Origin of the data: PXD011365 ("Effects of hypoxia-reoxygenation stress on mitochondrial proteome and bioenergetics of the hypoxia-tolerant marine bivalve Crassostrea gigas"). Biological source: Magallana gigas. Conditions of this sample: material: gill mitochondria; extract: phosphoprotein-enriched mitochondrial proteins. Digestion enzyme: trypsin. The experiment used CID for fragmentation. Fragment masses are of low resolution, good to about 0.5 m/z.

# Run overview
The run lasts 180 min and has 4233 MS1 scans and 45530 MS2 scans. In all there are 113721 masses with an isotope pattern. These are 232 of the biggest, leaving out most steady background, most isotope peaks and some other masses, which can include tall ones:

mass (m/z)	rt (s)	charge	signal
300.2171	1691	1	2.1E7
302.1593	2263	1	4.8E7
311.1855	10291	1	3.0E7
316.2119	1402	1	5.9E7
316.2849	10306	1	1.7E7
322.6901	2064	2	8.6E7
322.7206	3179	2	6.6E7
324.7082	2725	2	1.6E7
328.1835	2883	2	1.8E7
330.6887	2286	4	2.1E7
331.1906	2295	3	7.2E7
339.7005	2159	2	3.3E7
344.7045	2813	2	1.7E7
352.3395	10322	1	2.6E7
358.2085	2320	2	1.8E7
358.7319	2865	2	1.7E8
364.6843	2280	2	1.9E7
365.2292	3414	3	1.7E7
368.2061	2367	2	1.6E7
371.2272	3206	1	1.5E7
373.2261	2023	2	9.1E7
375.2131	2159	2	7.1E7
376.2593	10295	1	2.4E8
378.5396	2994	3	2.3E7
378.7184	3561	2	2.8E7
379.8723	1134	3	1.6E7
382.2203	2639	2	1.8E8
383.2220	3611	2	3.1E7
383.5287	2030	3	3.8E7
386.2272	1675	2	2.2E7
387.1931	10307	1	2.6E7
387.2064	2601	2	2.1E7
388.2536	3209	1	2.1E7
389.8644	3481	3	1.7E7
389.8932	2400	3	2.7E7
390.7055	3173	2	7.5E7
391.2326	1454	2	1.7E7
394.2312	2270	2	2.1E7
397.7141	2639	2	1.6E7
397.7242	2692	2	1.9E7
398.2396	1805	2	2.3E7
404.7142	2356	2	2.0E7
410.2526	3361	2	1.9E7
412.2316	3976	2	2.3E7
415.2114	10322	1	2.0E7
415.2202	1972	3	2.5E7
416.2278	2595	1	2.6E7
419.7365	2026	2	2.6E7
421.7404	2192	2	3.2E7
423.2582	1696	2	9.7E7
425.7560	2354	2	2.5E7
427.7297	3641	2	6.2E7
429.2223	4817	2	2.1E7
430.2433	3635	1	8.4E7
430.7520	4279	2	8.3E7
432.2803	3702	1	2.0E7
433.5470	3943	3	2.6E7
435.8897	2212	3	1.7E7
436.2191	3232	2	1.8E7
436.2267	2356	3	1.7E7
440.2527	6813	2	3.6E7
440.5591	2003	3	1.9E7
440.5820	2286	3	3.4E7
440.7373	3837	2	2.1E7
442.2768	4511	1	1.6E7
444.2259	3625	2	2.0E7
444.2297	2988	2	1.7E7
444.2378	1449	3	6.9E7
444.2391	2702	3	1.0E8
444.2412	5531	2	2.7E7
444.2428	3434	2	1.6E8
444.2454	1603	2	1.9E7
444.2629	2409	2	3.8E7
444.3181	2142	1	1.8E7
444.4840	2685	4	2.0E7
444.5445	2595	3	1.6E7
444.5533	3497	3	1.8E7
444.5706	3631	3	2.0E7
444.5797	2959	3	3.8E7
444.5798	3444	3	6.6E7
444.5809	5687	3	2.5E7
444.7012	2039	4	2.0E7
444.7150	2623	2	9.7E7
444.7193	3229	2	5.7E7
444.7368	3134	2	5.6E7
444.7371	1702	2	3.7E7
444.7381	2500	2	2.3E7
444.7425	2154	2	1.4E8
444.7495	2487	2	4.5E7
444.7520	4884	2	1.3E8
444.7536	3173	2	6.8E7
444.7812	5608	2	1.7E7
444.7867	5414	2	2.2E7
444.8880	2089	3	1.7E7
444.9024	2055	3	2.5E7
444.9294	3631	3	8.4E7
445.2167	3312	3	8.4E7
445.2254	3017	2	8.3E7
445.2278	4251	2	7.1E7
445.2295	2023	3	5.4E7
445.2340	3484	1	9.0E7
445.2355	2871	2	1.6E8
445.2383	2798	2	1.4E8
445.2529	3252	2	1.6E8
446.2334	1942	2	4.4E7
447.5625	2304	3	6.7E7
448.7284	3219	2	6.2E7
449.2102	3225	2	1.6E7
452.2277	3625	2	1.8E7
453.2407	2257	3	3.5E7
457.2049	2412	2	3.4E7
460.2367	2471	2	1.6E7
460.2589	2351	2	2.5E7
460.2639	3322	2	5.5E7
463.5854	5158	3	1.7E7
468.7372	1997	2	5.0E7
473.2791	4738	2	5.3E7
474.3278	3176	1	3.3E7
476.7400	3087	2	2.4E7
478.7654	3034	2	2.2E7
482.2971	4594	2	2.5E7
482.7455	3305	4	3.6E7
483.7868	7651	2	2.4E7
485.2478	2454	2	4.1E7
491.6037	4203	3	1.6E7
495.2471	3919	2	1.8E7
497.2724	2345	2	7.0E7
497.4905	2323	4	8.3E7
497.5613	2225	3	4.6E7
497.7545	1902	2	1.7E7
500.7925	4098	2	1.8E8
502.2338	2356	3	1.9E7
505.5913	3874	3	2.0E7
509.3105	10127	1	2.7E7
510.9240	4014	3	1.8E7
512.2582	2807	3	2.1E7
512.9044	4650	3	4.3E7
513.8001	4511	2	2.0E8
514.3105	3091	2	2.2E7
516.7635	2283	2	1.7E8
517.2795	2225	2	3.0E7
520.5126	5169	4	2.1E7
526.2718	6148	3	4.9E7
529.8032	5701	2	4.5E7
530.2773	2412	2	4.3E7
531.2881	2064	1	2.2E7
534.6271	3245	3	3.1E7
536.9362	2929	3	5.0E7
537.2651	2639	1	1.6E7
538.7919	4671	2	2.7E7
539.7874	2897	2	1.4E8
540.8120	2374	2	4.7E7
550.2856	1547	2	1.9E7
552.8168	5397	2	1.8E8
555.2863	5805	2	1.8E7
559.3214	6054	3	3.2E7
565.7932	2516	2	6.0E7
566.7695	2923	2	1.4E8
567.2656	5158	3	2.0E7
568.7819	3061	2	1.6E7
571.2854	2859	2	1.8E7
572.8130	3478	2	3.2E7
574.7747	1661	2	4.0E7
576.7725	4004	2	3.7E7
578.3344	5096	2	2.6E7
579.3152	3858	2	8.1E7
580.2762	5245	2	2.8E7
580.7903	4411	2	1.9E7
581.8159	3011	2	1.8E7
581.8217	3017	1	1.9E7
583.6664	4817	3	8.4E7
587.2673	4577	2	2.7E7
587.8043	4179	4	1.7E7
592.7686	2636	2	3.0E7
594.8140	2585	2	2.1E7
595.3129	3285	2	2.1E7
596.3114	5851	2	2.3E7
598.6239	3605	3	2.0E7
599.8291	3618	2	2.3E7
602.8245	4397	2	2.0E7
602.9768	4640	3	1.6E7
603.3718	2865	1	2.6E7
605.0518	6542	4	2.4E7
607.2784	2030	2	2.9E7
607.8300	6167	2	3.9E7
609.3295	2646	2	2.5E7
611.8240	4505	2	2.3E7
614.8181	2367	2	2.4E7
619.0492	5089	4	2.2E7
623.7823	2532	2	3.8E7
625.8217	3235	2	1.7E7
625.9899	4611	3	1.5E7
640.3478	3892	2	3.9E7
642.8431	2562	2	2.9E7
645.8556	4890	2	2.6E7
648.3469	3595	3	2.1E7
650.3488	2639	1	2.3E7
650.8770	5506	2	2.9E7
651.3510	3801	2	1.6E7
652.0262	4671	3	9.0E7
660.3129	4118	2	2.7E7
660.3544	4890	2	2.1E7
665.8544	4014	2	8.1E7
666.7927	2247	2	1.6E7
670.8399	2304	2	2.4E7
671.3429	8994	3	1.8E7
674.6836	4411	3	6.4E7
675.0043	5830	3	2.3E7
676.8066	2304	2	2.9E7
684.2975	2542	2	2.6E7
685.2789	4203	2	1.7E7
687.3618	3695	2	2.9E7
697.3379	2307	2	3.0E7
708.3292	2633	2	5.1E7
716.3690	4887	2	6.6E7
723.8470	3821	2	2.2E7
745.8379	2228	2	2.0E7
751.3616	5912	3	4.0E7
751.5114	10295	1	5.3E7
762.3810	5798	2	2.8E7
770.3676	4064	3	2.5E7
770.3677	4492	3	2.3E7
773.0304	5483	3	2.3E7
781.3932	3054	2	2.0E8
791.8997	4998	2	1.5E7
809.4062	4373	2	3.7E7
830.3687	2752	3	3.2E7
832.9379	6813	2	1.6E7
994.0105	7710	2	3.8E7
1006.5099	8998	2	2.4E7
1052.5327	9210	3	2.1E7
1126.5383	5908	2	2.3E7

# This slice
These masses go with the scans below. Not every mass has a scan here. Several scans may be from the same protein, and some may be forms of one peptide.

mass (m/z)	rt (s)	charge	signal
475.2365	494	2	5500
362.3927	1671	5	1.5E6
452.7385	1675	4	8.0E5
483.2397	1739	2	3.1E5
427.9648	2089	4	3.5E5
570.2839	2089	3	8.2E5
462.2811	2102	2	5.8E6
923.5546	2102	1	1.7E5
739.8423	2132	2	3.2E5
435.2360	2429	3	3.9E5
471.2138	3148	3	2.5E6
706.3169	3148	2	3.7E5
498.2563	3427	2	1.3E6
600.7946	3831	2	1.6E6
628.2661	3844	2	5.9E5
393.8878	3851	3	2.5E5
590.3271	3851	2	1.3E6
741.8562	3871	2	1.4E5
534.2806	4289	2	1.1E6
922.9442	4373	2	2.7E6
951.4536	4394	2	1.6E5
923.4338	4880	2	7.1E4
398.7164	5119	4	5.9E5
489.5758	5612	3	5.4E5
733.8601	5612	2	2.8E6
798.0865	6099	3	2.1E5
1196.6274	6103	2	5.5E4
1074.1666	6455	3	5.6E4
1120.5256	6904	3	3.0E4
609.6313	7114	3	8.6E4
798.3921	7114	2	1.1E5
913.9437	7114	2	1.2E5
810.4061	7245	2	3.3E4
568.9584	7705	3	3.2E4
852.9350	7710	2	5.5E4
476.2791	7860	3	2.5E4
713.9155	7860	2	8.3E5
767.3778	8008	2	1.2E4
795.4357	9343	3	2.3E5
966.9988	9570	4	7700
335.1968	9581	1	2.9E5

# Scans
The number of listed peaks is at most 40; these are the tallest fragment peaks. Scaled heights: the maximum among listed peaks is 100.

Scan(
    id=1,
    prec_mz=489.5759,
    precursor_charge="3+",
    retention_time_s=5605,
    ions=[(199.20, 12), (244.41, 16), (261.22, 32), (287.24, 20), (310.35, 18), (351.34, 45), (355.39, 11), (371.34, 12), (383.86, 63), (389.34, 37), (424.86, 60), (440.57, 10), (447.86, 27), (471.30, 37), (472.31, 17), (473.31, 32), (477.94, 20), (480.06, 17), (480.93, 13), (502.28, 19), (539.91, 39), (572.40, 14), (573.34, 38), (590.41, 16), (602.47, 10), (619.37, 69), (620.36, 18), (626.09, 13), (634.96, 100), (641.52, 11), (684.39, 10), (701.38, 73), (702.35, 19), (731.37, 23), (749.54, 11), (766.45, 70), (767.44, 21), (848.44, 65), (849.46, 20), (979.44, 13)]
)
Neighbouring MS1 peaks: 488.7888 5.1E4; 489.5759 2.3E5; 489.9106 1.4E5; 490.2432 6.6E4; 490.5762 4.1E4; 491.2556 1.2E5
Sequence: VVGDMAQFMVQNK (99%)
Source protein: pyruvate carboxylase (CGI_10017251, K1QHI5, Magallana gigas)
Peak assignments:
b2 199.20
y2 261.22
b6^2 287.24
y5^2 310.35
b7^2 351.34
b4 371.34
y6^2 383.86
y3 389.34
b8^2 424.86
y7^2 447.86
y4-NH3 471.30
b5 502.28
b10^2 539.91
b6 573.34
y5 619.37
y5 13C 620.36
y11^2 634.96
y12^2 or b7-NH3 684.39
b7 701.38
b7 13C 702.35
y6 766.45
y6 13C 767.44
b8 848.44
b8 13C 849.46
b9 979.44

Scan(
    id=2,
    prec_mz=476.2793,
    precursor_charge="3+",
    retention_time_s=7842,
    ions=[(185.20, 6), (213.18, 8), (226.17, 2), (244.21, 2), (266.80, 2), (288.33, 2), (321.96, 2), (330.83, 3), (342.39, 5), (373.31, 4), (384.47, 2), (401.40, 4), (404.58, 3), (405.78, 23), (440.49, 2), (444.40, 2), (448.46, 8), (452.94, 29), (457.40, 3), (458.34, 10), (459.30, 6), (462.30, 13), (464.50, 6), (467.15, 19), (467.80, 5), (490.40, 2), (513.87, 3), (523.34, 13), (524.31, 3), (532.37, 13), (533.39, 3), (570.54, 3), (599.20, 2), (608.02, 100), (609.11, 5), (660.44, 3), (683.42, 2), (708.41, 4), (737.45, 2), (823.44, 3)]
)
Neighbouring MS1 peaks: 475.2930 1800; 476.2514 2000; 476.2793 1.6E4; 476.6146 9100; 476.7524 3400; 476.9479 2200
Sequence: LVPNVPFQMLLR (99%)
Source protein: pyruvate carboxylase (CGI_10017251, K1QHI5, Magallana gigas)
Peak assignments:
a2 185.20
b2 213.18
y2 288.33
y5^2 330.83
y3 401.40
b8^2 448.46
y7^2 452.94
b9^2 513.87
b5 523.34
b5 13C 524.31
y4 532.37
y4 13C 533.39
b10^2 570.54
y10^2 608.02
y5 660.44

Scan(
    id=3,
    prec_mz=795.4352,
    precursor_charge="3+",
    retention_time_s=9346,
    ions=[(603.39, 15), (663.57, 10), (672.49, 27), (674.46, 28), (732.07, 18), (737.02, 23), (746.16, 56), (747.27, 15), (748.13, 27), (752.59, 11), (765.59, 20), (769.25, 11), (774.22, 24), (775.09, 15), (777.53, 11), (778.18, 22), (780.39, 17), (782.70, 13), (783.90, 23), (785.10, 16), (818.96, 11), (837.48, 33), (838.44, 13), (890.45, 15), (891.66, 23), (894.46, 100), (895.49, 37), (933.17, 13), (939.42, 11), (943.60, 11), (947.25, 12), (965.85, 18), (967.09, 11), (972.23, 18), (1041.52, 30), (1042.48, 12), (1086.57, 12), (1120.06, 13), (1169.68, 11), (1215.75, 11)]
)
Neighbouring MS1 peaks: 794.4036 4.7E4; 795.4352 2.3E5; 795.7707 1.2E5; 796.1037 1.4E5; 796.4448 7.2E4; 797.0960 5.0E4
Sequence: KPLIFFGSPVEQFGYATEILK (99%)
Source protein: Integrin alpha first immunoglubulin-like domain-containing protein (A0A8W8MEH1, Magallana gigas)
Peak assignments:
y5 603.39
b12^2 672.49
y6 674.46
b13-H2O^2 737.02
b13^2 746.16
y13^2 748.13
y7 837.48
y7 13C 838.44
b8 890.45
b16^2 891.66
y8 894.46
y8 13C 895.49
y9 1041.52
y9 13C 1042.48
b10 1086.57
y10 1169.68
b11 1215.75

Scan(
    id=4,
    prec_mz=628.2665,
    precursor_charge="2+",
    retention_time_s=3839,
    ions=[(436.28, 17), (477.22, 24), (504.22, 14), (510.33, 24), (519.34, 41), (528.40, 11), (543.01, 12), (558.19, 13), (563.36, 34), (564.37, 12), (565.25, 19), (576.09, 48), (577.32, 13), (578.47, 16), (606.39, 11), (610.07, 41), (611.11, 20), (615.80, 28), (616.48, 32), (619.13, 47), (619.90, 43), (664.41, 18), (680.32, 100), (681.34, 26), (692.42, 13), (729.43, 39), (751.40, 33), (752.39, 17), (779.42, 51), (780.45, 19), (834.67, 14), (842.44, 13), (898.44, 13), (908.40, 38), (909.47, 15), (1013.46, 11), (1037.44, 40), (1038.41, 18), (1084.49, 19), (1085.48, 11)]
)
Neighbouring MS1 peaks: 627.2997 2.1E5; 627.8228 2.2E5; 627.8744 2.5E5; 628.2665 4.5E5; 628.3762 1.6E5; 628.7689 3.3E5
Sequence: SMEEVDENFR (99%)
Source protein: pyruvate carboxylase (CGI_10017251, K1QHI5, Magallana gigas)
Peak assignments:
y3 436.28
b4 477.22
y8^2 519.34
b5-H2O 558.19
y4 565.25
b5 576.09
p-H2O^2 619.13
y5 680.32
y5 13C 681.34
y6 779.42
y6 13C 780.45
y7 908.40
y7 13C 909.47
y8 1037.44
y8 13C 1038.41

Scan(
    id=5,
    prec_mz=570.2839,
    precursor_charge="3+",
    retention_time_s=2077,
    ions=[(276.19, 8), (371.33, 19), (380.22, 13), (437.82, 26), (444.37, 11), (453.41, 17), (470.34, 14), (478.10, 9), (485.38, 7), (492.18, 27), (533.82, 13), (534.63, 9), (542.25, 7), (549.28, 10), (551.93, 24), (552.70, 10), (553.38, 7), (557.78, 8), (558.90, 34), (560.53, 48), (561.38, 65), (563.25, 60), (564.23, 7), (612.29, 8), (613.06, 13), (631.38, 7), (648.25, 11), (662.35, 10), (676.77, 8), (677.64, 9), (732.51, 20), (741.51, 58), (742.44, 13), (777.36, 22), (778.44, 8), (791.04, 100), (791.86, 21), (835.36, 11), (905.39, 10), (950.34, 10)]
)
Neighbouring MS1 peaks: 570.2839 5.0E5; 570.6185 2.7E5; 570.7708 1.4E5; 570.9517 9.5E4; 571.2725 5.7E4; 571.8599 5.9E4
Sequence: KVEEFSDDENQIKK (90%)
Source protein: Chromo domain-containing protein (A0A8W8N0M4, Magallana gigas)
Peak assignments:
y6^2 380.22
y7^2 437.82
y10^2 or y5-H2O 612.29
y11^2 676.77
y12-H2O^2 732.51
y12^2 741.51
y13^2 791.04
b7 835.36
b8 950.34

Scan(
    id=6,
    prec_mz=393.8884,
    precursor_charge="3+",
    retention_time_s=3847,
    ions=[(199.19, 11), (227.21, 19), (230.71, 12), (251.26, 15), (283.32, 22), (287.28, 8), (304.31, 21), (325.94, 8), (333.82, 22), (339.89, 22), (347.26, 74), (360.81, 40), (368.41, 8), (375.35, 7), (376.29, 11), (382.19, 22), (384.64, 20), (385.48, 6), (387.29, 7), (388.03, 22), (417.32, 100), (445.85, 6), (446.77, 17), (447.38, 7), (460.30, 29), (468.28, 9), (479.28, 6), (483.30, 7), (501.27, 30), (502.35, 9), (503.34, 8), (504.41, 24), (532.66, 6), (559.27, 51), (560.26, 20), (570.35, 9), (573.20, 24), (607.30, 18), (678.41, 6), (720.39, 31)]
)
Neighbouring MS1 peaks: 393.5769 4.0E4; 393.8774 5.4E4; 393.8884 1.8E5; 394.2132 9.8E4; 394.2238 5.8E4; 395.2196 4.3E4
Sequence: HIEVQILGDR (99%)
Source protein: pyruvate carboxylase (CGI_10017251, K1QHI5, Magallana gigas)
Peak assignments:
y4^2 230.71
b2 251.26
y5^2 287.28
b5^2 304.31
y3 347.26
b6^2 360.81
p-H2O^3 388.03
b7^2 417.32
b8^2 445.85
y4 460.30
b4 479.28
y5 573.20
b5 607.30
b6 720.39

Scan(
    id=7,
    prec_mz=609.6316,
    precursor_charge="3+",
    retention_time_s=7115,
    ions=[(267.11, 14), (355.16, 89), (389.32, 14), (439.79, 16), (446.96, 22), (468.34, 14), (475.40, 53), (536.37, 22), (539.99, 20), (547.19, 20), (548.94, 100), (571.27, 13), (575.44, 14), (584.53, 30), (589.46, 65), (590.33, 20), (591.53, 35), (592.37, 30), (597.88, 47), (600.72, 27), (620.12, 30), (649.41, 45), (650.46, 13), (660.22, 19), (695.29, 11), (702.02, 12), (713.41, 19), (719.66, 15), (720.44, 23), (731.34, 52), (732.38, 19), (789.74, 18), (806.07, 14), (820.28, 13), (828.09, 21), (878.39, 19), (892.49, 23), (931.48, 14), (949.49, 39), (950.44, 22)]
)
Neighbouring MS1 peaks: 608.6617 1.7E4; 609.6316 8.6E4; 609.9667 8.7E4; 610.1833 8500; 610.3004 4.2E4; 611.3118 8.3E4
Sequence: ATSEAEAAFGN[Deamidated]GALFLEK (98%)
Source protein: pyruvate carboxylase (CGI_10017251, K1QHI5, Magallana gigas)
Peak assignments:
b9^2 439.79
y8^2 446.96
b10^2 468.34
y9^2 475.40
y4 536.37
y10-H2O^2 539.99
y10^2 548.94
b6-H2O 571.27
y11-H2O^2 575.44
y11^2 584.53
y12^2 620.12
y5 649.41
y5 13C 650.46
b7 660.22
b8-H2O 713.41
y6 720.44
b8 731.34
b8 13C 732.38
y16^2 828.09
b9 or y17^2 878.39
y8 892.49
y9-H2O 931.48
y9 949.49
y9 13C 950.44

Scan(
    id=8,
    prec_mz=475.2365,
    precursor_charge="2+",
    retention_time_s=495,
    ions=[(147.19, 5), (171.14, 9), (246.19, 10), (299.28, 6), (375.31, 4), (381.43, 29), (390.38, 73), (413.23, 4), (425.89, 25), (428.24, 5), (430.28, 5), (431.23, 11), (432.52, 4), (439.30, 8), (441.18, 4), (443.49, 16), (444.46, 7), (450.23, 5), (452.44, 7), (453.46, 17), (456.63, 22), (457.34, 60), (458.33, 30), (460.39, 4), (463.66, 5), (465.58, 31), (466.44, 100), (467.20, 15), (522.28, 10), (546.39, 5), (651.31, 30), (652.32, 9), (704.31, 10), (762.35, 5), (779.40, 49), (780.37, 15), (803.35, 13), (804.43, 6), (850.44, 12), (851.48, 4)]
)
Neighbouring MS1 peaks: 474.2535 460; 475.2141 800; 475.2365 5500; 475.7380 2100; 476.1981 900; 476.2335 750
Sequence: VAQEM[Oxidation]EVK (99%)
Source protein: pyruvate carboxylase (CGI_10017251, K1QHI5, Magallana gigas)
Peak assignments:
y1 147.19
b2 171.14
y2 246.19
b3 299.28
y3 375.31
y6-H2O^2 381.43
y6^2 390.38
y7^2 425.89
b4 428.24
p-H2O^2 466.44
y4 522.28
y5 651.31
y5 13C 652.32
b6 704.31
y6-NH3 762.35
y6 779.40
y6 13C 780.37
b7 803.35
b7 13C 804.43
y7 850.44
y7 13C 851.48

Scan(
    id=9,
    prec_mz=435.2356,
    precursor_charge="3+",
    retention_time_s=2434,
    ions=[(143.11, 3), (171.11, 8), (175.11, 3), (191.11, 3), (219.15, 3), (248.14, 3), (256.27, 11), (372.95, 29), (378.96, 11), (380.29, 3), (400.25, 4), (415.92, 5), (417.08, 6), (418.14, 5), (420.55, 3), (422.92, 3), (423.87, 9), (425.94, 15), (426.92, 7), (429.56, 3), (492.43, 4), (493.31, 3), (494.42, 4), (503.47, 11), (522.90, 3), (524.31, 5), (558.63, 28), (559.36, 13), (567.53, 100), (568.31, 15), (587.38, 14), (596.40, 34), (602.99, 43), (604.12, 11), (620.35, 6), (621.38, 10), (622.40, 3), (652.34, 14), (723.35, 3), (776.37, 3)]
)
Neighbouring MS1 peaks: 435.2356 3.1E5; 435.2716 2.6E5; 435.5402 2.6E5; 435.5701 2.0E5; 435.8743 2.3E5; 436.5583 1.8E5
Against scan 8, this peptide measures about 354.23 Da heavier. Shared peaks include that scan's b2. Shifted by that mass, divided by the ion's charge: that scan's y6^2 to 567.53 (y9^2 here), y7^2 to 602.99 (y10^2 here).
Sequence: VAQEMEVKIEK (85%); else something unlisted (15%)
Source protein: pyruvate carboxylase (CGI_10017251, K1QHI5, Magallana gigas)
Peak assignments:
a2 143.11
b2 171.11
y9^3 378.96
y8^2 503.47
b5 559.36
y9^2 567.53
y10^2 602.99

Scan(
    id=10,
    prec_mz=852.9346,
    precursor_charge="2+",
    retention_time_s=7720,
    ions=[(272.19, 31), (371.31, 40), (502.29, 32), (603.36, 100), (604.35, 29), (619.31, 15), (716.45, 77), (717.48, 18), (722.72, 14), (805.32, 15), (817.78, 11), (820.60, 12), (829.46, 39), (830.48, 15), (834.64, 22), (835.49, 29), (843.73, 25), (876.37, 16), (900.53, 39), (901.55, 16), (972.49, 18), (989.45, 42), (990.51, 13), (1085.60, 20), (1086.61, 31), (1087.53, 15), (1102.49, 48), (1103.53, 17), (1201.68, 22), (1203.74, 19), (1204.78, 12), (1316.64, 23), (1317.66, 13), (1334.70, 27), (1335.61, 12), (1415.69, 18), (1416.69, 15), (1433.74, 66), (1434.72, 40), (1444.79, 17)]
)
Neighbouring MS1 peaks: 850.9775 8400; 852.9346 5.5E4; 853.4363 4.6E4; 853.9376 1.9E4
Sequence: FINEDGEALLTMVPR (99%)
Source protein: Integrin alpha first immunoglubulin-like domain-containing protein (A0A8W8MEH1, Magallana gigas)
Peak assignments:
y2 272.19
y3 371.31
y4 502.29
y5 603.36
y5 13C 604.35
b5 619.31
y6 716.45
y6 13C 717.48
b7 805.32
y7 829.46
y7 13C 830.48
p-H2O^2 843.73
b8 876.37
y8 900.53
y8 13C 901.55
b9-NH3 972.49
b9 989.45
b9 13C 990.51
b10-NH3 1085.60
y10 1086.61
y10 13C 1087.53
b10 1102.49
b10 13C 1103.53
y11 1201.68
b11 1203.74
b11 13C 1204.78
b12-H2O 1316.64
b12 1334.70
b12 13C 1335.61
b13-H2O 1415.69
b13 1433.74
b13 13C 1434.72
y13 1444.79

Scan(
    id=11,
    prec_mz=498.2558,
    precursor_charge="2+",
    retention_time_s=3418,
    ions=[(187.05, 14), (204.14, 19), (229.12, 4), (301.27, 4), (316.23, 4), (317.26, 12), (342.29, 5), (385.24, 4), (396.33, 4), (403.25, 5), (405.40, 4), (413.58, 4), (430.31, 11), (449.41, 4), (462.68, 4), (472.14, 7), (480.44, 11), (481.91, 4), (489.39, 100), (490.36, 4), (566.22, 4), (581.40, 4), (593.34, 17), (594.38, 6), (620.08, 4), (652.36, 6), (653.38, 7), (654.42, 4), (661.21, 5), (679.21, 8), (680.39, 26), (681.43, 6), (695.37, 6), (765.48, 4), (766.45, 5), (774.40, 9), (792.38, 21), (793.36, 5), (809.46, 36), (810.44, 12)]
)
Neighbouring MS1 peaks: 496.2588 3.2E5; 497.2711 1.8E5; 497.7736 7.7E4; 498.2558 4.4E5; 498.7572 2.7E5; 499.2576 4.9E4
Sequence: ADESYLIGK (99%)
Source protein: pyruvate carboxylase (CGI_10017251, K1QHI5, Magallana gigas)
Peak assignments:
b2 187.05
y2 204.14
b3 316.23
y3 317.26
b4-H2O 385.24
b4 403.25
y7^2 405.40
y4 430.31
p-H2O^2 489.39
b5 566.22
y5 593.34
y5 13C 594.38
b6-H2O 661.21
b6 679.21
y6 680.39
y6 13C 681.43
b7-H2O 774.40
b7 792.38
b7 13C 793.36
y7 809.46
y7 13C 810.44

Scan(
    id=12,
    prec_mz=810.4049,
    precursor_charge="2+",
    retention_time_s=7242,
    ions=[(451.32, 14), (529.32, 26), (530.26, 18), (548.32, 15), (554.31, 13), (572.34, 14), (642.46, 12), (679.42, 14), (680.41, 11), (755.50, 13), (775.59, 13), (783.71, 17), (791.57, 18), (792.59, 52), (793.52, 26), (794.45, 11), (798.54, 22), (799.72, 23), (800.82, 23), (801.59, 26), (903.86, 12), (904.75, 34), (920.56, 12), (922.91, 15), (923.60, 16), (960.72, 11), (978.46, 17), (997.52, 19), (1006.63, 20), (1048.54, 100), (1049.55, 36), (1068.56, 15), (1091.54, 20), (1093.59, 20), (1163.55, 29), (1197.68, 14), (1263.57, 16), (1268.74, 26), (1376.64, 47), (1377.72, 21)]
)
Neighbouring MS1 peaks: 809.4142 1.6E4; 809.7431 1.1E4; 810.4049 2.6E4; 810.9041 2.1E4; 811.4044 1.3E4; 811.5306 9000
Sequence: [Carbamidomethyl]-MYAEANQLLGDIPK (70%); else something unlisted (30%)
Source protein: pyruvate carboxylase (CGI_10017251, K1QHI5, Magallana gigas), if the peptide is right
Peak assignments:
y5 529.32
y6 642.46
y7 755.50
p-H2O^2 801.59
b8 978.46
y9 997.52
y10 1068.56
b9 1091.54
y11 1197.68
b11 1263.57
y12 1268.74
b12 1376.64
b12 13C 1377.72

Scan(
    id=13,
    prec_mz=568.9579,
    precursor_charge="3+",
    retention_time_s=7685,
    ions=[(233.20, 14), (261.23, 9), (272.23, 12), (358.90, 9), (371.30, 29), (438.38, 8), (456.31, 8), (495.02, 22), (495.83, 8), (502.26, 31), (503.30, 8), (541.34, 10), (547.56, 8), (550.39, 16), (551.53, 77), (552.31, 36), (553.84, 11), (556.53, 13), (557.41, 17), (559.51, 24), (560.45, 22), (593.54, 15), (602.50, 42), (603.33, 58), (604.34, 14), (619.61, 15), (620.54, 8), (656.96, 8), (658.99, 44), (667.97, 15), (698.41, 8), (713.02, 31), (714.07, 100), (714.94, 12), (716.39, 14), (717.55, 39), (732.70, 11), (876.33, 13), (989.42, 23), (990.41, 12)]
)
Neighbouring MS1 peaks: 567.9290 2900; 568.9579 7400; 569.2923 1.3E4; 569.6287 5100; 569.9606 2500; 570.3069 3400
Same neutral mass as scan 10, at another charge. Recurring here: that scan's b8, b9, y2, y3, y4, y5 and y6.
Sequence: FINEDGEALLTMVPR (99%)
Source protein: Integrin alpha first immunoglubulin-like domain-containing protein (A0A8W8MEH1, Magallana gigas)
Peak assignments:
a2 233.20
b2 261.23
y2 272.23
y6^2 358.90
y3 371.30
y4 502.26
y4 13C 503.30
b10^2 551.53
b11^2 602.50
y5 603.33
y5 13C 604.34
y12-H2O^2 656.96
b12-H2O^2 658.99
b12^2 667.97
y6-H2O 698.41
y6 716.39
b13^2 717.55
b8 876.33
b9 989.42
b9 13C 990.41

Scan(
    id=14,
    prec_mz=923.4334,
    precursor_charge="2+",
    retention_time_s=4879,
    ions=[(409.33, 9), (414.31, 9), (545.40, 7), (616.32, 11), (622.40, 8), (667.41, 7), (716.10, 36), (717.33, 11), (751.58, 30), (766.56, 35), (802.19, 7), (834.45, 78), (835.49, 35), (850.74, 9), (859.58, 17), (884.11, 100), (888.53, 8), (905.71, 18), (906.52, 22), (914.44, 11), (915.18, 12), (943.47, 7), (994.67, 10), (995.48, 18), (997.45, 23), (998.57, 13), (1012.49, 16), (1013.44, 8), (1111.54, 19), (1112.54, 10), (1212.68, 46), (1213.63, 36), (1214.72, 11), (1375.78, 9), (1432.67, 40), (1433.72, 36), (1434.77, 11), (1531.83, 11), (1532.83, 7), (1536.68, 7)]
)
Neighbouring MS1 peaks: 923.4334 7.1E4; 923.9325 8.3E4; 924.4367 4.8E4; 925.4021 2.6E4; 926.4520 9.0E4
Sequence: GAN[Deamidated]AVGYTNYPDNVVYK (90%)
Source protein: pyruvate carboxylase (CGI_10017251, K1QHI5, Magallana gigas)
Peak assignments:
y3 409.33
b5 414.31
b7-H2O 616.32
y5 622.40
y13^2 766.56
y14^2 802.19
y7 834.45
y7 13C 835.49
y15^2 859.58
p-H2O^2 914.44
b10-NH3 995.48
y8 997.45
y8 13C 998.57
b10 1012.49
b10 13C 1013.44
y9 1111.54
y9 13C 1112.54
y10 1212.68
y10 13C 1213.63
y11 1375.78
y12 1432.67
y12 13C 1433.72
y13 1531.83
y13 13C 1532.83
b15 1536.68

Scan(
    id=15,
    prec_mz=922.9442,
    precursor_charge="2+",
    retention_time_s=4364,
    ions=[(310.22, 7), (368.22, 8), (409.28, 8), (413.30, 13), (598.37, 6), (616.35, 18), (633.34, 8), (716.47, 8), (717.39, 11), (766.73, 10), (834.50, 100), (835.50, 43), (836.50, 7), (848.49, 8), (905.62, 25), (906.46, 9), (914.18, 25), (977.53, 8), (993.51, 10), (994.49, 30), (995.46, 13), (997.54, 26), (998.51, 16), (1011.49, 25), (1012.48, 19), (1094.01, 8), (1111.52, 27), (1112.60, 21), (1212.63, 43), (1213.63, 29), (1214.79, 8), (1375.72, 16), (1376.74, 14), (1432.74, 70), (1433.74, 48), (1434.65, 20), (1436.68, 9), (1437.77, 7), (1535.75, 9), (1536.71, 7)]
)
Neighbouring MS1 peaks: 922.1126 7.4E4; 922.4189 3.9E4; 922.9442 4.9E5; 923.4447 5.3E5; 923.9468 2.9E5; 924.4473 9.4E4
Compared with scan 14, the neutral mass is about 0.98 Da lighter. The peaks in common include that scan's y3, y7, y8, y9, y10, y11, y12 and y13^2.
Sequence: GANAVGYTNYPDNVVYK (99%)
Source protein: pyruvate carboxylase (CGI_10017251, K1QHI5, Magallana gigas)
Peak assignments:
y2 310.22
y3 409.28
b5 413.30
b7-NH3 616.35
b7 633.34
b8-H2O 716.47
b8-NH3 717.39
y13^2 766.73
y7 834.50
y7 13C 835.50
b9 848.49
p-H2O^2 914.18
b10-H2O 993.51
b10-NH3 994.49
b10-NH3 13C 995.46
y8 997.54
y8 13C 998.51
b10 1011.49
b10 13C 1012.48
y9 1111.52
y9 13C 1112.60
y10 1212.63
y10 13C 1213.63
y11 1375.72
y11 13C 1376.74
y12 1432.74
y12 13C 1433.74
b14 1436.68
b14 13C 1437.77
b15 1535.75
b15 13C 1536.71

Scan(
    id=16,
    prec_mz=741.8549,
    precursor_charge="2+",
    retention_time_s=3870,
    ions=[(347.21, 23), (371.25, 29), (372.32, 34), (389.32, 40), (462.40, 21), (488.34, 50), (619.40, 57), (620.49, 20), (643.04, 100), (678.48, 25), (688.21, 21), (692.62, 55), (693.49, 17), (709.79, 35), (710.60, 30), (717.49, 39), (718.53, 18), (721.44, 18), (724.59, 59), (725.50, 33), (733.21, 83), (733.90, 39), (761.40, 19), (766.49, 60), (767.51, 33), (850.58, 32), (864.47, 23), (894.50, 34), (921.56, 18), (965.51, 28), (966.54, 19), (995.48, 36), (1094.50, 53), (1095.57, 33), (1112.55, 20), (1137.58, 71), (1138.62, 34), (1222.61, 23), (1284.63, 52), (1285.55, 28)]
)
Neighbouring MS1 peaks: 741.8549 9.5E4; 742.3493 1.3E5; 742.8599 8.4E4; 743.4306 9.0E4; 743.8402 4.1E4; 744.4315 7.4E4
Relative to scan 1, the neutral mass is about 15.99 Da heavier. Recurring here: scan 1's b4, y3, y5 and y6. Shifted by that mass, divided by the ion's charge: that scan's b7 to 717.49, b8 to 864.47, b9 to 995.48, y11^2 to 643.04.
Sequence: VVGDM[Oxidation]AQFMVQNK (99%)
Source protein: pyruvate carboxylase (CGI_10017251, K1QHI5, Magallana gigas)
Peak assignments:
b4 371.25
y3 389.32
y4 488.34
y5 619.40
y5 13C 620.49
y11^2 643.04
y12^2 692.62
b7 717.49
b7 13C 718.53
p-H2O^2 733.21
y6 766.49
y6 13C 767.51
b8 864.47
y7 894.50
y8 965.51
y8 13C 966.54
b9 995.48
b10 1094.50
b10 13C 1095.57
y9 1112.55
b11 1222.61
y11 1284.63
y11 13C 1285.55

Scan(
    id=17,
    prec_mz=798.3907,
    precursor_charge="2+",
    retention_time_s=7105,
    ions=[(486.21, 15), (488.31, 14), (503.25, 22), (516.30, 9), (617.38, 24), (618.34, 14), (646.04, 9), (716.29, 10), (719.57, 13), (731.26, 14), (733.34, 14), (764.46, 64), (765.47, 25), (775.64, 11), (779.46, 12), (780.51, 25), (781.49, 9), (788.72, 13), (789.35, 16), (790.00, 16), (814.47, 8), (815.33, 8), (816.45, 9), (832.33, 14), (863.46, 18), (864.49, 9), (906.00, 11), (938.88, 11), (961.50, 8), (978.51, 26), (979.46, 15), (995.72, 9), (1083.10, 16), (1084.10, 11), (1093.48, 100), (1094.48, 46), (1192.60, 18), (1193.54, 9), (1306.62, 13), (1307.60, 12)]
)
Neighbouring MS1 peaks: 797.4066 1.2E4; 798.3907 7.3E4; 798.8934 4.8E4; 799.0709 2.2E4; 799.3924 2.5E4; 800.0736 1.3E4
Sequence: TGMNVDDVFTNLAAK (99%)
Source protein: Ras-related protein Rab-5B (CGI_10027132, K1PWR7, Magallana gigas)
Peak assignments:
b5-NH3 486.21
b5 503.25
y5 516.30
y6 617.38
b7-NH3 716.29
y13^2 719.57
b7 733.34
y7 764.46
y7 13C 765.47
p-H2O^2 789.35
b8 832.33
y8 863.46
y8 13C 864.49
y9 978.51
y10 1093.48
y10 13C 1094.48
y11 1192.60
y11 13C 1193.54
y12 1306.62

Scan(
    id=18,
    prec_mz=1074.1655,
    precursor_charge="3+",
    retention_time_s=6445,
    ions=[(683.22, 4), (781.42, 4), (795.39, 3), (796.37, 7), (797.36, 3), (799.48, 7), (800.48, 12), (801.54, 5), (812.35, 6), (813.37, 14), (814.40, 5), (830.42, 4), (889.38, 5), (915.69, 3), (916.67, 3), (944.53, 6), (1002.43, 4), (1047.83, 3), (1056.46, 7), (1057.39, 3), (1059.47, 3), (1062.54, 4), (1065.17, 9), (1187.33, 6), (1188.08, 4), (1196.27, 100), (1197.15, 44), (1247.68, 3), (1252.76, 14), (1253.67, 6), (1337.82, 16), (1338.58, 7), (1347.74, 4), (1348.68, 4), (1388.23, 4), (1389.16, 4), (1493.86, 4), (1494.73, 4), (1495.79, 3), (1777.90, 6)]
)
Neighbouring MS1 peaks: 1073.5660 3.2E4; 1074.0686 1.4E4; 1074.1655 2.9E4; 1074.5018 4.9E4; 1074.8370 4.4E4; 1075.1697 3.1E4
Sequence: C[Carbamidomethyl]GNNTGLIPSNYVDQNTEAIDYPLHEASK (90%)
Source protein: Osteoclast-stimulating factor 1 (CGI_10005809, K1PA22, Magallana gigas)
Peak assignments:
y7 781.42
b8-H2O 812.35
b8-NH3 813.37
b8-NH3 13C 814.40
b8 830.42
y8 944.53
y9 1059.47
y21^2 1196.27
y22^2 1252.76
y24^2 1337.82
y25^2 1388.23

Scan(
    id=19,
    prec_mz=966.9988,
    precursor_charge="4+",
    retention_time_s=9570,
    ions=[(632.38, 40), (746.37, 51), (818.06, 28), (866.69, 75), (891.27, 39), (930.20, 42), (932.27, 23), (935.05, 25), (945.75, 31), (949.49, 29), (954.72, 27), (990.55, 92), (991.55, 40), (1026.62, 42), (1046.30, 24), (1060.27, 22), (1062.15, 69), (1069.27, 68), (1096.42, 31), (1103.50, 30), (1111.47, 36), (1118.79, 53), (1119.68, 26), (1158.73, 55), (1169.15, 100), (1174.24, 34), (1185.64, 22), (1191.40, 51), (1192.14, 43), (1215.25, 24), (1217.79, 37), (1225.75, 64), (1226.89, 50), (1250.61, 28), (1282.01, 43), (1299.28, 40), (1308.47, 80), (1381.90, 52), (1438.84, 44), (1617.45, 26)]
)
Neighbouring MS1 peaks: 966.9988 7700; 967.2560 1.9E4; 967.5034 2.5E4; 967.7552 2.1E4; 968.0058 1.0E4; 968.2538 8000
Sequence: TNIPFLLNVLQHDQFLSGVVDTYFIDENPQLFK (90%)
Source protein: pyruvate carboxylase (CGI_10017251, K1QHI5, Magallana gigas)
Peak assignments:
y5 632.38
y6 746.37
b15^2 891.27
y8 990.55
y8 13C 991.55
b19-H2O^2 1060.27
b19^2 1069.27
y9 1103.50
b20^2 1118.79
b22-H2O^2 or y31^3 1217.79
y10 1250.61
b23^2 1308.47
b24^2 1381.90
b28^2 1617.45

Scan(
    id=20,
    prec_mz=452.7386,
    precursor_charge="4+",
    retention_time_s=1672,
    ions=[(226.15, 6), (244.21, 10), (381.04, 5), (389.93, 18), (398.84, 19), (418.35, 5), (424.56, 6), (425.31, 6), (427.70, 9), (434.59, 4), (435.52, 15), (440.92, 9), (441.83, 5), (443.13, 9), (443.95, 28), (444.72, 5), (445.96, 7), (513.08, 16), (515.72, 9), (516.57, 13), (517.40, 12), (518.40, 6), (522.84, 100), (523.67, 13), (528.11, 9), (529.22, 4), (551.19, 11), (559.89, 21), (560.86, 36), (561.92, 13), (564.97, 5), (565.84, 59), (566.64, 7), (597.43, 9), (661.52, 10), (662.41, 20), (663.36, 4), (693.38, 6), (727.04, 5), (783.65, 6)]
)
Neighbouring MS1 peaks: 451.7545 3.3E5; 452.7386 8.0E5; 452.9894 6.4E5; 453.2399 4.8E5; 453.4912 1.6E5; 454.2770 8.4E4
Sequence: IKDEEASKELHFHPK (99%)
Source protein: pyruvate carboxylase (CGI_10017251, K1QHI5, Magallana gigas)
Peak assignments:
y2-H2O 226.15
y2 244.21
y6^2 389.93
y10^3 398.84
b11^3 427.70
b9^2 515.72
y4 528.11
y4 13C 529.22
y14^3 565.84
y10^2 or b5-H2O 597.43

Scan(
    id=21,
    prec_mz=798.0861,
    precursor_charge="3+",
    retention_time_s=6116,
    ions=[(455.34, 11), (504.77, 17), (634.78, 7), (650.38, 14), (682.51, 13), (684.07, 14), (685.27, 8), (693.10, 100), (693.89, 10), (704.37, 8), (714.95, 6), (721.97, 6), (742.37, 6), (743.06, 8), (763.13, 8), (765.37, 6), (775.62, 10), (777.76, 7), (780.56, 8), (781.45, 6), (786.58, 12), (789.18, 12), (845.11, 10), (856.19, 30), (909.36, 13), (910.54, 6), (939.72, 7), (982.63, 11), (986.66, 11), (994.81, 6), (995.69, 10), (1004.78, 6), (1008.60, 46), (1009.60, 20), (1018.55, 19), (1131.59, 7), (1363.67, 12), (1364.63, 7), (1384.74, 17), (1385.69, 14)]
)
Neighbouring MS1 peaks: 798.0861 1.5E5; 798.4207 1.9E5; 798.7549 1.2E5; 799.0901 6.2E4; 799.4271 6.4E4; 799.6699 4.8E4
Sequence: QAAIAAGVQVVPGSDGPVASIEEAR (90%)
Source protein: pyruvate carboxylase (CGI_10017251, K1QHI5, Magallana gigas)
Peak assignments:
b5 455.34
b8 682.51
y14-H2O^2 684.07
y14^2 693.10
y6 704.37
y15^2 742.37
y7 775.62
b19^2 845.11
y17^2 856.19
b11 1008.60
y14 1384.74
y14 13C 1385.69

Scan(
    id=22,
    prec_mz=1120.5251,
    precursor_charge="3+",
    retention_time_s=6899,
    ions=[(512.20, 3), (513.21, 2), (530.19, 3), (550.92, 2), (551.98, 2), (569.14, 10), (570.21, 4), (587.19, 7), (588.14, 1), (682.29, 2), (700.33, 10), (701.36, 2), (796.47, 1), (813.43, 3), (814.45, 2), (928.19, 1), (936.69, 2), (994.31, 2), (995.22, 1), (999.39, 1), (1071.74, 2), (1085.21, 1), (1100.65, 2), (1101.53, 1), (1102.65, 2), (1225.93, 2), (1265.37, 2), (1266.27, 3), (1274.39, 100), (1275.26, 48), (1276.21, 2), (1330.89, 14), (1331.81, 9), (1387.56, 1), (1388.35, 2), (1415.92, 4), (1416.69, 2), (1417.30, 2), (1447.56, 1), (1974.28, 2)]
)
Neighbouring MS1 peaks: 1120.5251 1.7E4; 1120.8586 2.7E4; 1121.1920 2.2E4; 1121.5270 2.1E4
Sequence: C[Carbamidomethyl]GN[Ammonia-loss]NTGLIPSNYVDQNTEAIDYPLHEASKR (20%); else C[Carbamidomethyl]GNN[Ammonia-loss]TGLIPSNYVDQNTEAIDYPLHEASKR (20%); else something unlisted (60%)
Same sequence; the site is what is uncertain.
Source protein: Osteoclast-stimulating factor 1 (CGI_10005809, K1PA22, Magallana gigas), if the peptide is right
Peak assignments, assuming the first:
b5-H2O 512.20
b5 530.19
b6-H2O 569.14
b6 587.19
b6 13C 588.14
b7-H2O 682.29
b7 700.33
b7 13C 701.36
b8 813.43
b8 13C 814.45
y9 1100.65
y9 13C 1101.53
y22-H2O^2 1265.37
y22^2 1274.39
y23^2 1330.89
y25^2 1415.92

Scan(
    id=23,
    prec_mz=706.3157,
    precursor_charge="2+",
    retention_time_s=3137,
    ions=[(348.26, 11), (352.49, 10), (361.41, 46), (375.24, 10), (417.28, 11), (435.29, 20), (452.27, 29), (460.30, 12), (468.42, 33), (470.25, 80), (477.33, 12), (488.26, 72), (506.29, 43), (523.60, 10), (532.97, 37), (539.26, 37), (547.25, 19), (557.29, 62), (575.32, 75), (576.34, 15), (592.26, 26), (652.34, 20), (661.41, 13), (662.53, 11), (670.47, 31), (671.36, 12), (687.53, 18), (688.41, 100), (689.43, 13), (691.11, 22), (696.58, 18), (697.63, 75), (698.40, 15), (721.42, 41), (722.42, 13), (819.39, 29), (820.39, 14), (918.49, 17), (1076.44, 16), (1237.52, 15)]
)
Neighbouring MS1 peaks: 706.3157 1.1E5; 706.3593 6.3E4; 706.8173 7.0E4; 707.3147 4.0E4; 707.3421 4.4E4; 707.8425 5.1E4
Against scan 4, this peptide measures about 156.10 Da heavier. Shared peaks include that scan's b4. Shifted by that mass: that scan's y3 to 592.26 (y4 here), y4 to 721.42 (y5 here).
Sequence: SMEEVDENFRR (99%)
Source protein: pyruvate carboxylase (CGI_10017251, K1QHI5, Magallana gigas)
Peak assignments:
b3 348.26
y5^2 361.41
y3-H2O 460.30
y7^2 468.42
b4 477.33
y8^2 532.97
y4 592.26
b6 691.11
p-H2O^2 697.63
y5 721.42
y5 13C 722.42
y6-NH3 819.39
y7-NH3 918.49
b10 1237.52

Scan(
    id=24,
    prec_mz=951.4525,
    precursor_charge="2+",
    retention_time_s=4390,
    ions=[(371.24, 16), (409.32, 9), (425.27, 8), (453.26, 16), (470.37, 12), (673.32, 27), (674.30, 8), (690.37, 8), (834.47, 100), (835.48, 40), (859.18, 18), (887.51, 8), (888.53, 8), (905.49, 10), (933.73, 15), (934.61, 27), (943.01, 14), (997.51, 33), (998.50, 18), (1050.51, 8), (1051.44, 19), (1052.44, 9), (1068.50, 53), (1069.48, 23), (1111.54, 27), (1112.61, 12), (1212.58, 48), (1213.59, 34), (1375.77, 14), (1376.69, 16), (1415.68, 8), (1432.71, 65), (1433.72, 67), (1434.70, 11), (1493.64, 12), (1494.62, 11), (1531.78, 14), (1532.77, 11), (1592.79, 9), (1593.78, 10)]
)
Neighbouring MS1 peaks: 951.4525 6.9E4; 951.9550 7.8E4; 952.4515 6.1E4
Compared with scan 15, this peptide measures about 57.02 Da heavier. The peaks in common include scan 15's y3, y7, y8, y9, y10, y11 and y12. Shifted by that mass: that scan's b5 to 470.37, b7 to 690.37, b9 to 905.49, b10 to 1068.50, b14 to 1493.64.
Sequence: [Carbamidomethyl]-GANAVGYTNYPDNVVYK (60%); else something unlisted (40%)
Source protein: pyruvate carboxylase (CGI_10017251, K1QHI5, Magallana gigas), if the peptide is right
Peak assignments:
b4 371.24
y3 409.32
b5-NH3 453.26
b5 470.37
b7-NH3 673.32
b7-NH3 13C 674.30
b7 690.37
y7 834.47
y7 13C 835.48
y15^2 859.18
b9-H2O 887.51
b9 905.49
y8 997.51
y8 13C 998.50
b10-H2O 1050.51
b10-NH3 1051.44
b10-NH3 13C 1052.44
b10 1068.50
b10 13C 1069.48
y9 1111.54
y9 13C 1112.61
y10 1212.58
y10 13C 1213.59
y11 1375.77
b13-H2O 1376.69
y12-NH3 1415.68
y12 1432.71
y12 13C 1433.72
b14 1493.64
b14 13C 1494.62
y13 1531.78
y13 13C 1532.77
b15 1592.79
b15 13C 1593.78

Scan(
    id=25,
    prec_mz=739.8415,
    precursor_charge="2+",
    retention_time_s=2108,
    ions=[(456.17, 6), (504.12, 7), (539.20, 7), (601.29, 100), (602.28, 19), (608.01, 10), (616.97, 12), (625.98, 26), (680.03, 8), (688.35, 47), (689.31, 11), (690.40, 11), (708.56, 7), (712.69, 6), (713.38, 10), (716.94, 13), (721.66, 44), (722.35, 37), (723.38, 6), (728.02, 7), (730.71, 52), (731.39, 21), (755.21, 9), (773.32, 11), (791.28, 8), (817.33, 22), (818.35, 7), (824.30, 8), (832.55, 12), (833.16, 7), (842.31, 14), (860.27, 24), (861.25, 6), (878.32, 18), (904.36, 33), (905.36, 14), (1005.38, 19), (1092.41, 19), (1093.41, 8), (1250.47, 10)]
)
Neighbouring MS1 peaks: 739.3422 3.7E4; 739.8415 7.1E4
Sequence: VEGTSTSESPPTMR (99%)
Source protein: Uncharacterized protein (A0A8W8MI54, Magallana gigas)
Peak assignments:
b5-H2O 456.17
y4 504.12
y5 601.29
y5 13C 602.28
y12-H2O^2 616.97
y12^2 625.98
y6 688.35
y6 13C 689.31
y13^2 690.40
p-H2O^2 730.71
b8-H2O 773.32
b8 791.28
y7 817.33
y7 13C 818.35
b9-H2O 860.27
b9-H2O 13C 861.25
b9 878.32
y8 904.36
y8 13C 905.36
y9 1005.38
y10 1092.41
y10 13C 1093.41
y12 1250.47

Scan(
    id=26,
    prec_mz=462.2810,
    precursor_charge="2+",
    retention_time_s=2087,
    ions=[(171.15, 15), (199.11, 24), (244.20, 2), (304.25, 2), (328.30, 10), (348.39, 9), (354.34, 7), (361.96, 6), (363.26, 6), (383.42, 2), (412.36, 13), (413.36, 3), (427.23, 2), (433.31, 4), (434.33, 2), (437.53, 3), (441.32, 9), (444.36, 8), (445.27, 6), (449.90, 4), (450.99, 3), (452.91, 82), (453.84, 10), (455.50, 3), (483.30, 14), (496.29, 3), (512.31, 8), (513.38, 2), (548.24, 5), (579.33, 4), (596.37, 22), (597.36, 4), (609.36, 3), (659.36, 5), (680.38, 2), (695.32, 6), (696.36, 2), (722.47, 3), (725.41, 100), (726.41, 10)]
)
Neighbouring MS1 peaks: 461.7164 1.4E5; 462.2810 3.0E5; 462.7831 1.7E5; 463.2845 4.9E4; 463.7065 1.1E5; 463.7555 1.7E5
Sequence: VVEIAPAPK (99%)
Source protein: pyruvate carboxylase (CGI_10017251, K1QHI5, Magallana gigas)
Peak assignments:
a2 171.15
b2 199.11
y2 244.20
b3 328.30
y7^2 363.26
y4 412.36
y4 13C 413.36
b4 441.32
p-H2O^2 452.91
y5 483.30
b5 512.31
b5 13C 513.38
y6-NH3 579.33
y6 596.37
y6 13C 597.36
b6 609.36
b7 680.38
y7 725.41
y7 13C 726.41

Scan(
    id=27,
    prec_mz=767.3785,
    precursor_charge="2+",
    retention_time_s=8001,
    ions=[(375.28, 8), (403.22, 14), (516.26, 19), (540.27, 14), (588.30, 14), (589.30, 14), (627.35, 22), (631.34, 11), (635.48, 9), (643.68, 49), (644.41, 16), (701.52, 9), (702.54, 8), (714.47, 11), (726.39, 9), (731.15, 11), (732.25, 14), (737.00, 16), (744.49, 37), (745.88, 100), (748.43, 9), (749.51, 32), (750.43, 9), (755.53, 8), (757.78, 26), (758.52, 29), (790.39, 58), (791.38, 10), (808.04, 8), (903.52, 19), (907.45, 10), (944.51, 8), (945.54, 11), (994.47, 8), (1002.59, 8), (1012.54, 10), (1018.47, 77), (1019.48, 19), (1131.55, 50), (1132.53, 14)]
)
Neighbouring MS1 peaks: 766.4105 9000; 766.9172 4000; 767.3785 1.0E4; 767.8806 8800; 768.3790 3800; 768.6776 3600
Sequence: TSDVIDIYSYVMK (99%)
Source protein: Protein-tyrosine-phosphatase (A0A8W8J3A0, Magallana gigas)
Peak assignments:
a4 375.28
b4 403.22
b5 516.26
y4 540.27
y5 627.35
b6 631.34
b7-H2O 726.39
b7 744.49
p-H2O^2 758.52
y6 790.39
y6 13C 791.38
y7 903.52
b8 907.45
b9 994.47
y8 1018.47
y8 13C 1019.48
y9 1131.55
y9 13C 1132.53

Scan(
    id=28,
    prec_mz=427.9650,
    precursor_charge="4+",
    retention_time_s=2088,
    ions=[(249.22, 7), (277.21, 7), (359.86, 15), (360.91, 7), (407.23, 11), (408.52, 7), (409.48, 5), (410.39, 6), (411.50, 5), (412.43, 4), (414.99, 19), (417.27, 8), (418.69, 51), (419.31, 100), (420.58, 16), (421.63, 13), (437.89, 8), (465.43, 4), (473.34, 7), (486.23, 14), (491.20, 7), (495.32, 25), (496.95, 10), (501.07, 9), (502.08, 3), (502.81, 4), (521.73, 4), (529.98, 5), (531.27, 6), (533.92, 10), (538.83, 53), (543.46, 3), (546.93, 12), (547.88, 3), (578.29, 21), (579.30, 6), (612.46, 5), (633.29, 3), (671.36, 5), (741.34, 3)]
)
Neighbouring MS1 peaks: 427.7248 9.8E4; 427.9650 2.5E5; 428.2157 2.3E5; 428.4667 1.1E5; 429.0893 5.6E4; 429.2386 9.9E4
Sequence: KVEEFSDDENQIKK (90%)
Source protein: Chromo domain-containing protein (A0A8W8N0M4, Magallana gigas)
Peak assignments:
y9^3 359.86
b7^2 418.69
y7^2 437.89
b4 486.23
y8^2 495.32
y9^2 538.83
b5 633.29

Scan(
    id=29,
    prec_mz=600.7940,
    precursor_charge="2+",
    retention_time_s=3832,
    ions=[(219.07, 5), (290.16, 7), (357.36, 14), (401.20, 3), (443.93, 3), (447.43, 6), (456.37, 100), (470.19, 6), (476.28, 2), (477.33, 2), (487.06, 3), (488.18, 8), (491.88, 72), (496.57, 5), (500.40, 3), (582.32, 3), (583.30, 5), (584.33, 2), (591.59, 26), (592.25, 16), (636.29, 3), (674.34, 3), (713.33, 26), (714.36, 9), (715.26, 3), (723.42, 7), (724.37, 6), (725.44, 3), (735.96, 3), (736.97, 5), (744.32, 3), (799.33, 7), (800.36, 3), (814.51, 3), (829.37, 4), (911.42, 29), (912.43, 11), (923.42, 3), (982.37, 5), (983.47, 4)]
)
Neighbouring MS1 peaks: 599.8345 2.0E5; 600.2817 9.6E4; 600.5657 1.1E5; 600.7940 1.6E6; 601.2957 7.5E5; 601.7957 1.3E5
Sequence: SMAPTPPTGWR (90%)
Source protein: a variant or close relative of pyruvate carboxylase (CGI_10017251, K1QHI5, Magallana gigas)
Peak assignments:
b2 219.07
b3 290.16
y6^2 357.36
y3-NH3 401.20
y8^2 456.37
b5-H2O 470.19
b5 488.18
y9^2 491.88
p-H2O^2 591.59
y6 713.33
y6 13C 714.36
y7 814.51
y8 911.42
y8 13C 912.43

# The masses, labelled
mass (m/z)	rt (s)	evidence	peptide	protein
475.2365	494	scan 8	VAQEM[Oxidation]EVK	pyruvate carboxylase (K1QHI5)
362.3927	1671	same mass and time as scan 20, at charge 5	IKDEEASKELHFHPK	pyruvate carboxylase (K1QHI5)
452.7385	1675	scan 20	IKDEEASKELHFHPK	pyruvate carboxylase (K1QHI5)
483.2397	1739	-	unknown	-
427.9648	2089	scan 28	KVEEFSDDENQIKK	Chromo domain-containing protein (A0A8W8N0M4)
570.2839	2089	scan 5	KVEEFSDDENQIKK	Chromo domain-containing protein (A0A8W8N0M4)
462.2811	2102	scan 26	VVEIAPAPK	pyruvate carboxylase (K1QHI5)
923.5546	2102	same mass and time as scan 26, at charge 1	VVEIAPAPK	pyruvate carboxylase (K1QHI5)
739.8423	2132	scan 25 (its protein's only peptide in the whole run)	VEGTSTSESPPTMR	Uncharacterized protein (A0A8W8MI54) (rests on one peptide)
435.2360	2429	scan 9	VAQEMEVKIEK	pyruvate carboxylase (K1QHI5)
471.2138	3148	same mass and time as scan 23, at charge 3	SMEEVDENFRR	pyruvate carboxylase (K1QHI5)
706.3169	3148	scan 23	SMEEVDENFRR	pyruvate carboxylase (K1QHI5)
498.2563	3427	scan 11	ADESYLIGK	pyruvate carboxylase (K1QHI5)
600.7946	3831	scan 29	SMAPTPPTGWR	a variant or close relative of pyruvate carboxylase (K1QHI5)
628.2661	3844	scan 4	SMEEVDENFR	pyruvate carboxylase (K1QHI5)
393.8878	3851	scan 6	HIEVQILGDR	pyruvate carboxylase (K1QHI5)
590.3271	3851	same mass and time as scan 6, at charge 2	HIEVQILGDR	pyruvate carboxylase (K1QHI5)
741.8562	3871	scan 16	VVGDM[Oxidation]AQFMVQNK	pyruvate carboxylase (K1QHI5)
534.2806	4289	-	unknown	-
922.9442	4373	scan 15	GANAVGYTNYPDNVVYK	pyruvate carboxylase (K1QHI5)
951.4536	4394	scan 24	[Carbamidomethyl]-GANAVGYTNYPDNVVYK (uncertain)	pyruvate carboxylase (K1QHI5), if the peptide is right
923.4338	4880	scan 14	GAN[Deamidated]AVGYTNYPDNVVYK	pyruvate carboxylase (K1QHI5)
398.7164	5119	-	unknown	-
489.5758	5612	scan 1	VVGDMAQFMVQNK	pyruvate carboxylase (K1QHI5)
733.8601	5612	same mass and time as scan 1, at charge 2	VVGDMAQFMVQNK	pyruvate carboxylase (K1QHI5)
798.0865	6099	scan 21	QAAIAAGVQVVPGSDGPVASIEEAR	pyruvate carboxylase (K1QHI5)
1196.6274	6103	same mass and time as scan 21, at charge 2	QAAIAAGVQVVPGSDGPVASIEEAR	pyruvate carboxylase (K1QHI5)
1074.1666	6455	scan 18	C[Carbamidomethyl]GNNTGLIPSNYVDQNTEAIDYPLHEASK	Osteoclast-stimulating factor 1 (K1PA22)
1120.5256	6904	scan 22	C[Carbamidomethyl]GN[Ammonia-loss]NTGLIPSNYVDQNTEAIDYPLHEASKR (only a guess)	Osteoclast-stimulating factor 1 (K1PA22), if the peptide is right
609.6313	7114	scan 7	ATSEAEAAFGN[Deamidated]GALFLEK	pyruvate carboxylase (K1QHI5)
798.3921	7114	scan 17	TGMNVDDVFTNLAAK	Ras-related protein Rab-5B (K1PWR7)
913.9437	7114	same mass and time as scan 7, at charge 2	ATSEAEAAFGN[Deamidated]GALFLEK	pyruvate carboxylase (K1QHI5)
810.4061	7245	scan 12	[Carbamidomethyl]-MYAEANQLLGDIPK (uncertain)	pyruvate carboxylase (K1QHI5), if the peptide is right
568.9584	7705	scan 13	FINEDGEALLTMVPR	Integrin alpha first immunoglubulin-like domain-containing protein (A0A8W8MEH1)
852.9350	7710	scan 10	FINEDGEALLTMVPR	Integrin alpha first immunoglubulin-like domain-containing protein (A0A8W8MEH1)
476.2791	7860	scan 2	LVPNVPFQMLLR	pyruvate carboxylase (K1QHI5)
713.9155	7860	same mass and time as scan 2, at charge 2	LVPNVPFQMLLR	pyruvate carboxylase (K1QHI5)
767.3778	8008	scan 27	TSDVIDIYSYVMK	Protein-tyrosine-phosphatase (A0A8W8J3A0)
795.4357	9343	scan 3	KPLIFFGSPVEQFGYATEILK	Integrin alpha first immunoglubulin-like domain-containing protein (A0A8W8MEH1)
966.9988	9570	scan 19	TNIPFLLNVLQHDQFLSGVVDTYFIDENPQLFK	pyruvate carboxylase (K1QHI5)
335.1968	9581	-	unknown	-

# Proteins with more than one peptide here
- Scans 1, 2, 4, 6, 7, 8, 9, 11, 14, 15, 16, 19, 20, 21, 23, 26 and 29: 15 peptides of pyruvate carboxylase (CGI_10017251, K1QHI5, Magallana gigas) or of its close relatives. Scans 12 and 24 may belong here too.
- Scans 3, 10 and 13: 2 peptides of Integrin alpha first immunoglubulin-like domain-containing protein (A0A8W8MEH1, Magallana gigas). These scans cover residues 27-47 and 894-908 of its 979 residues.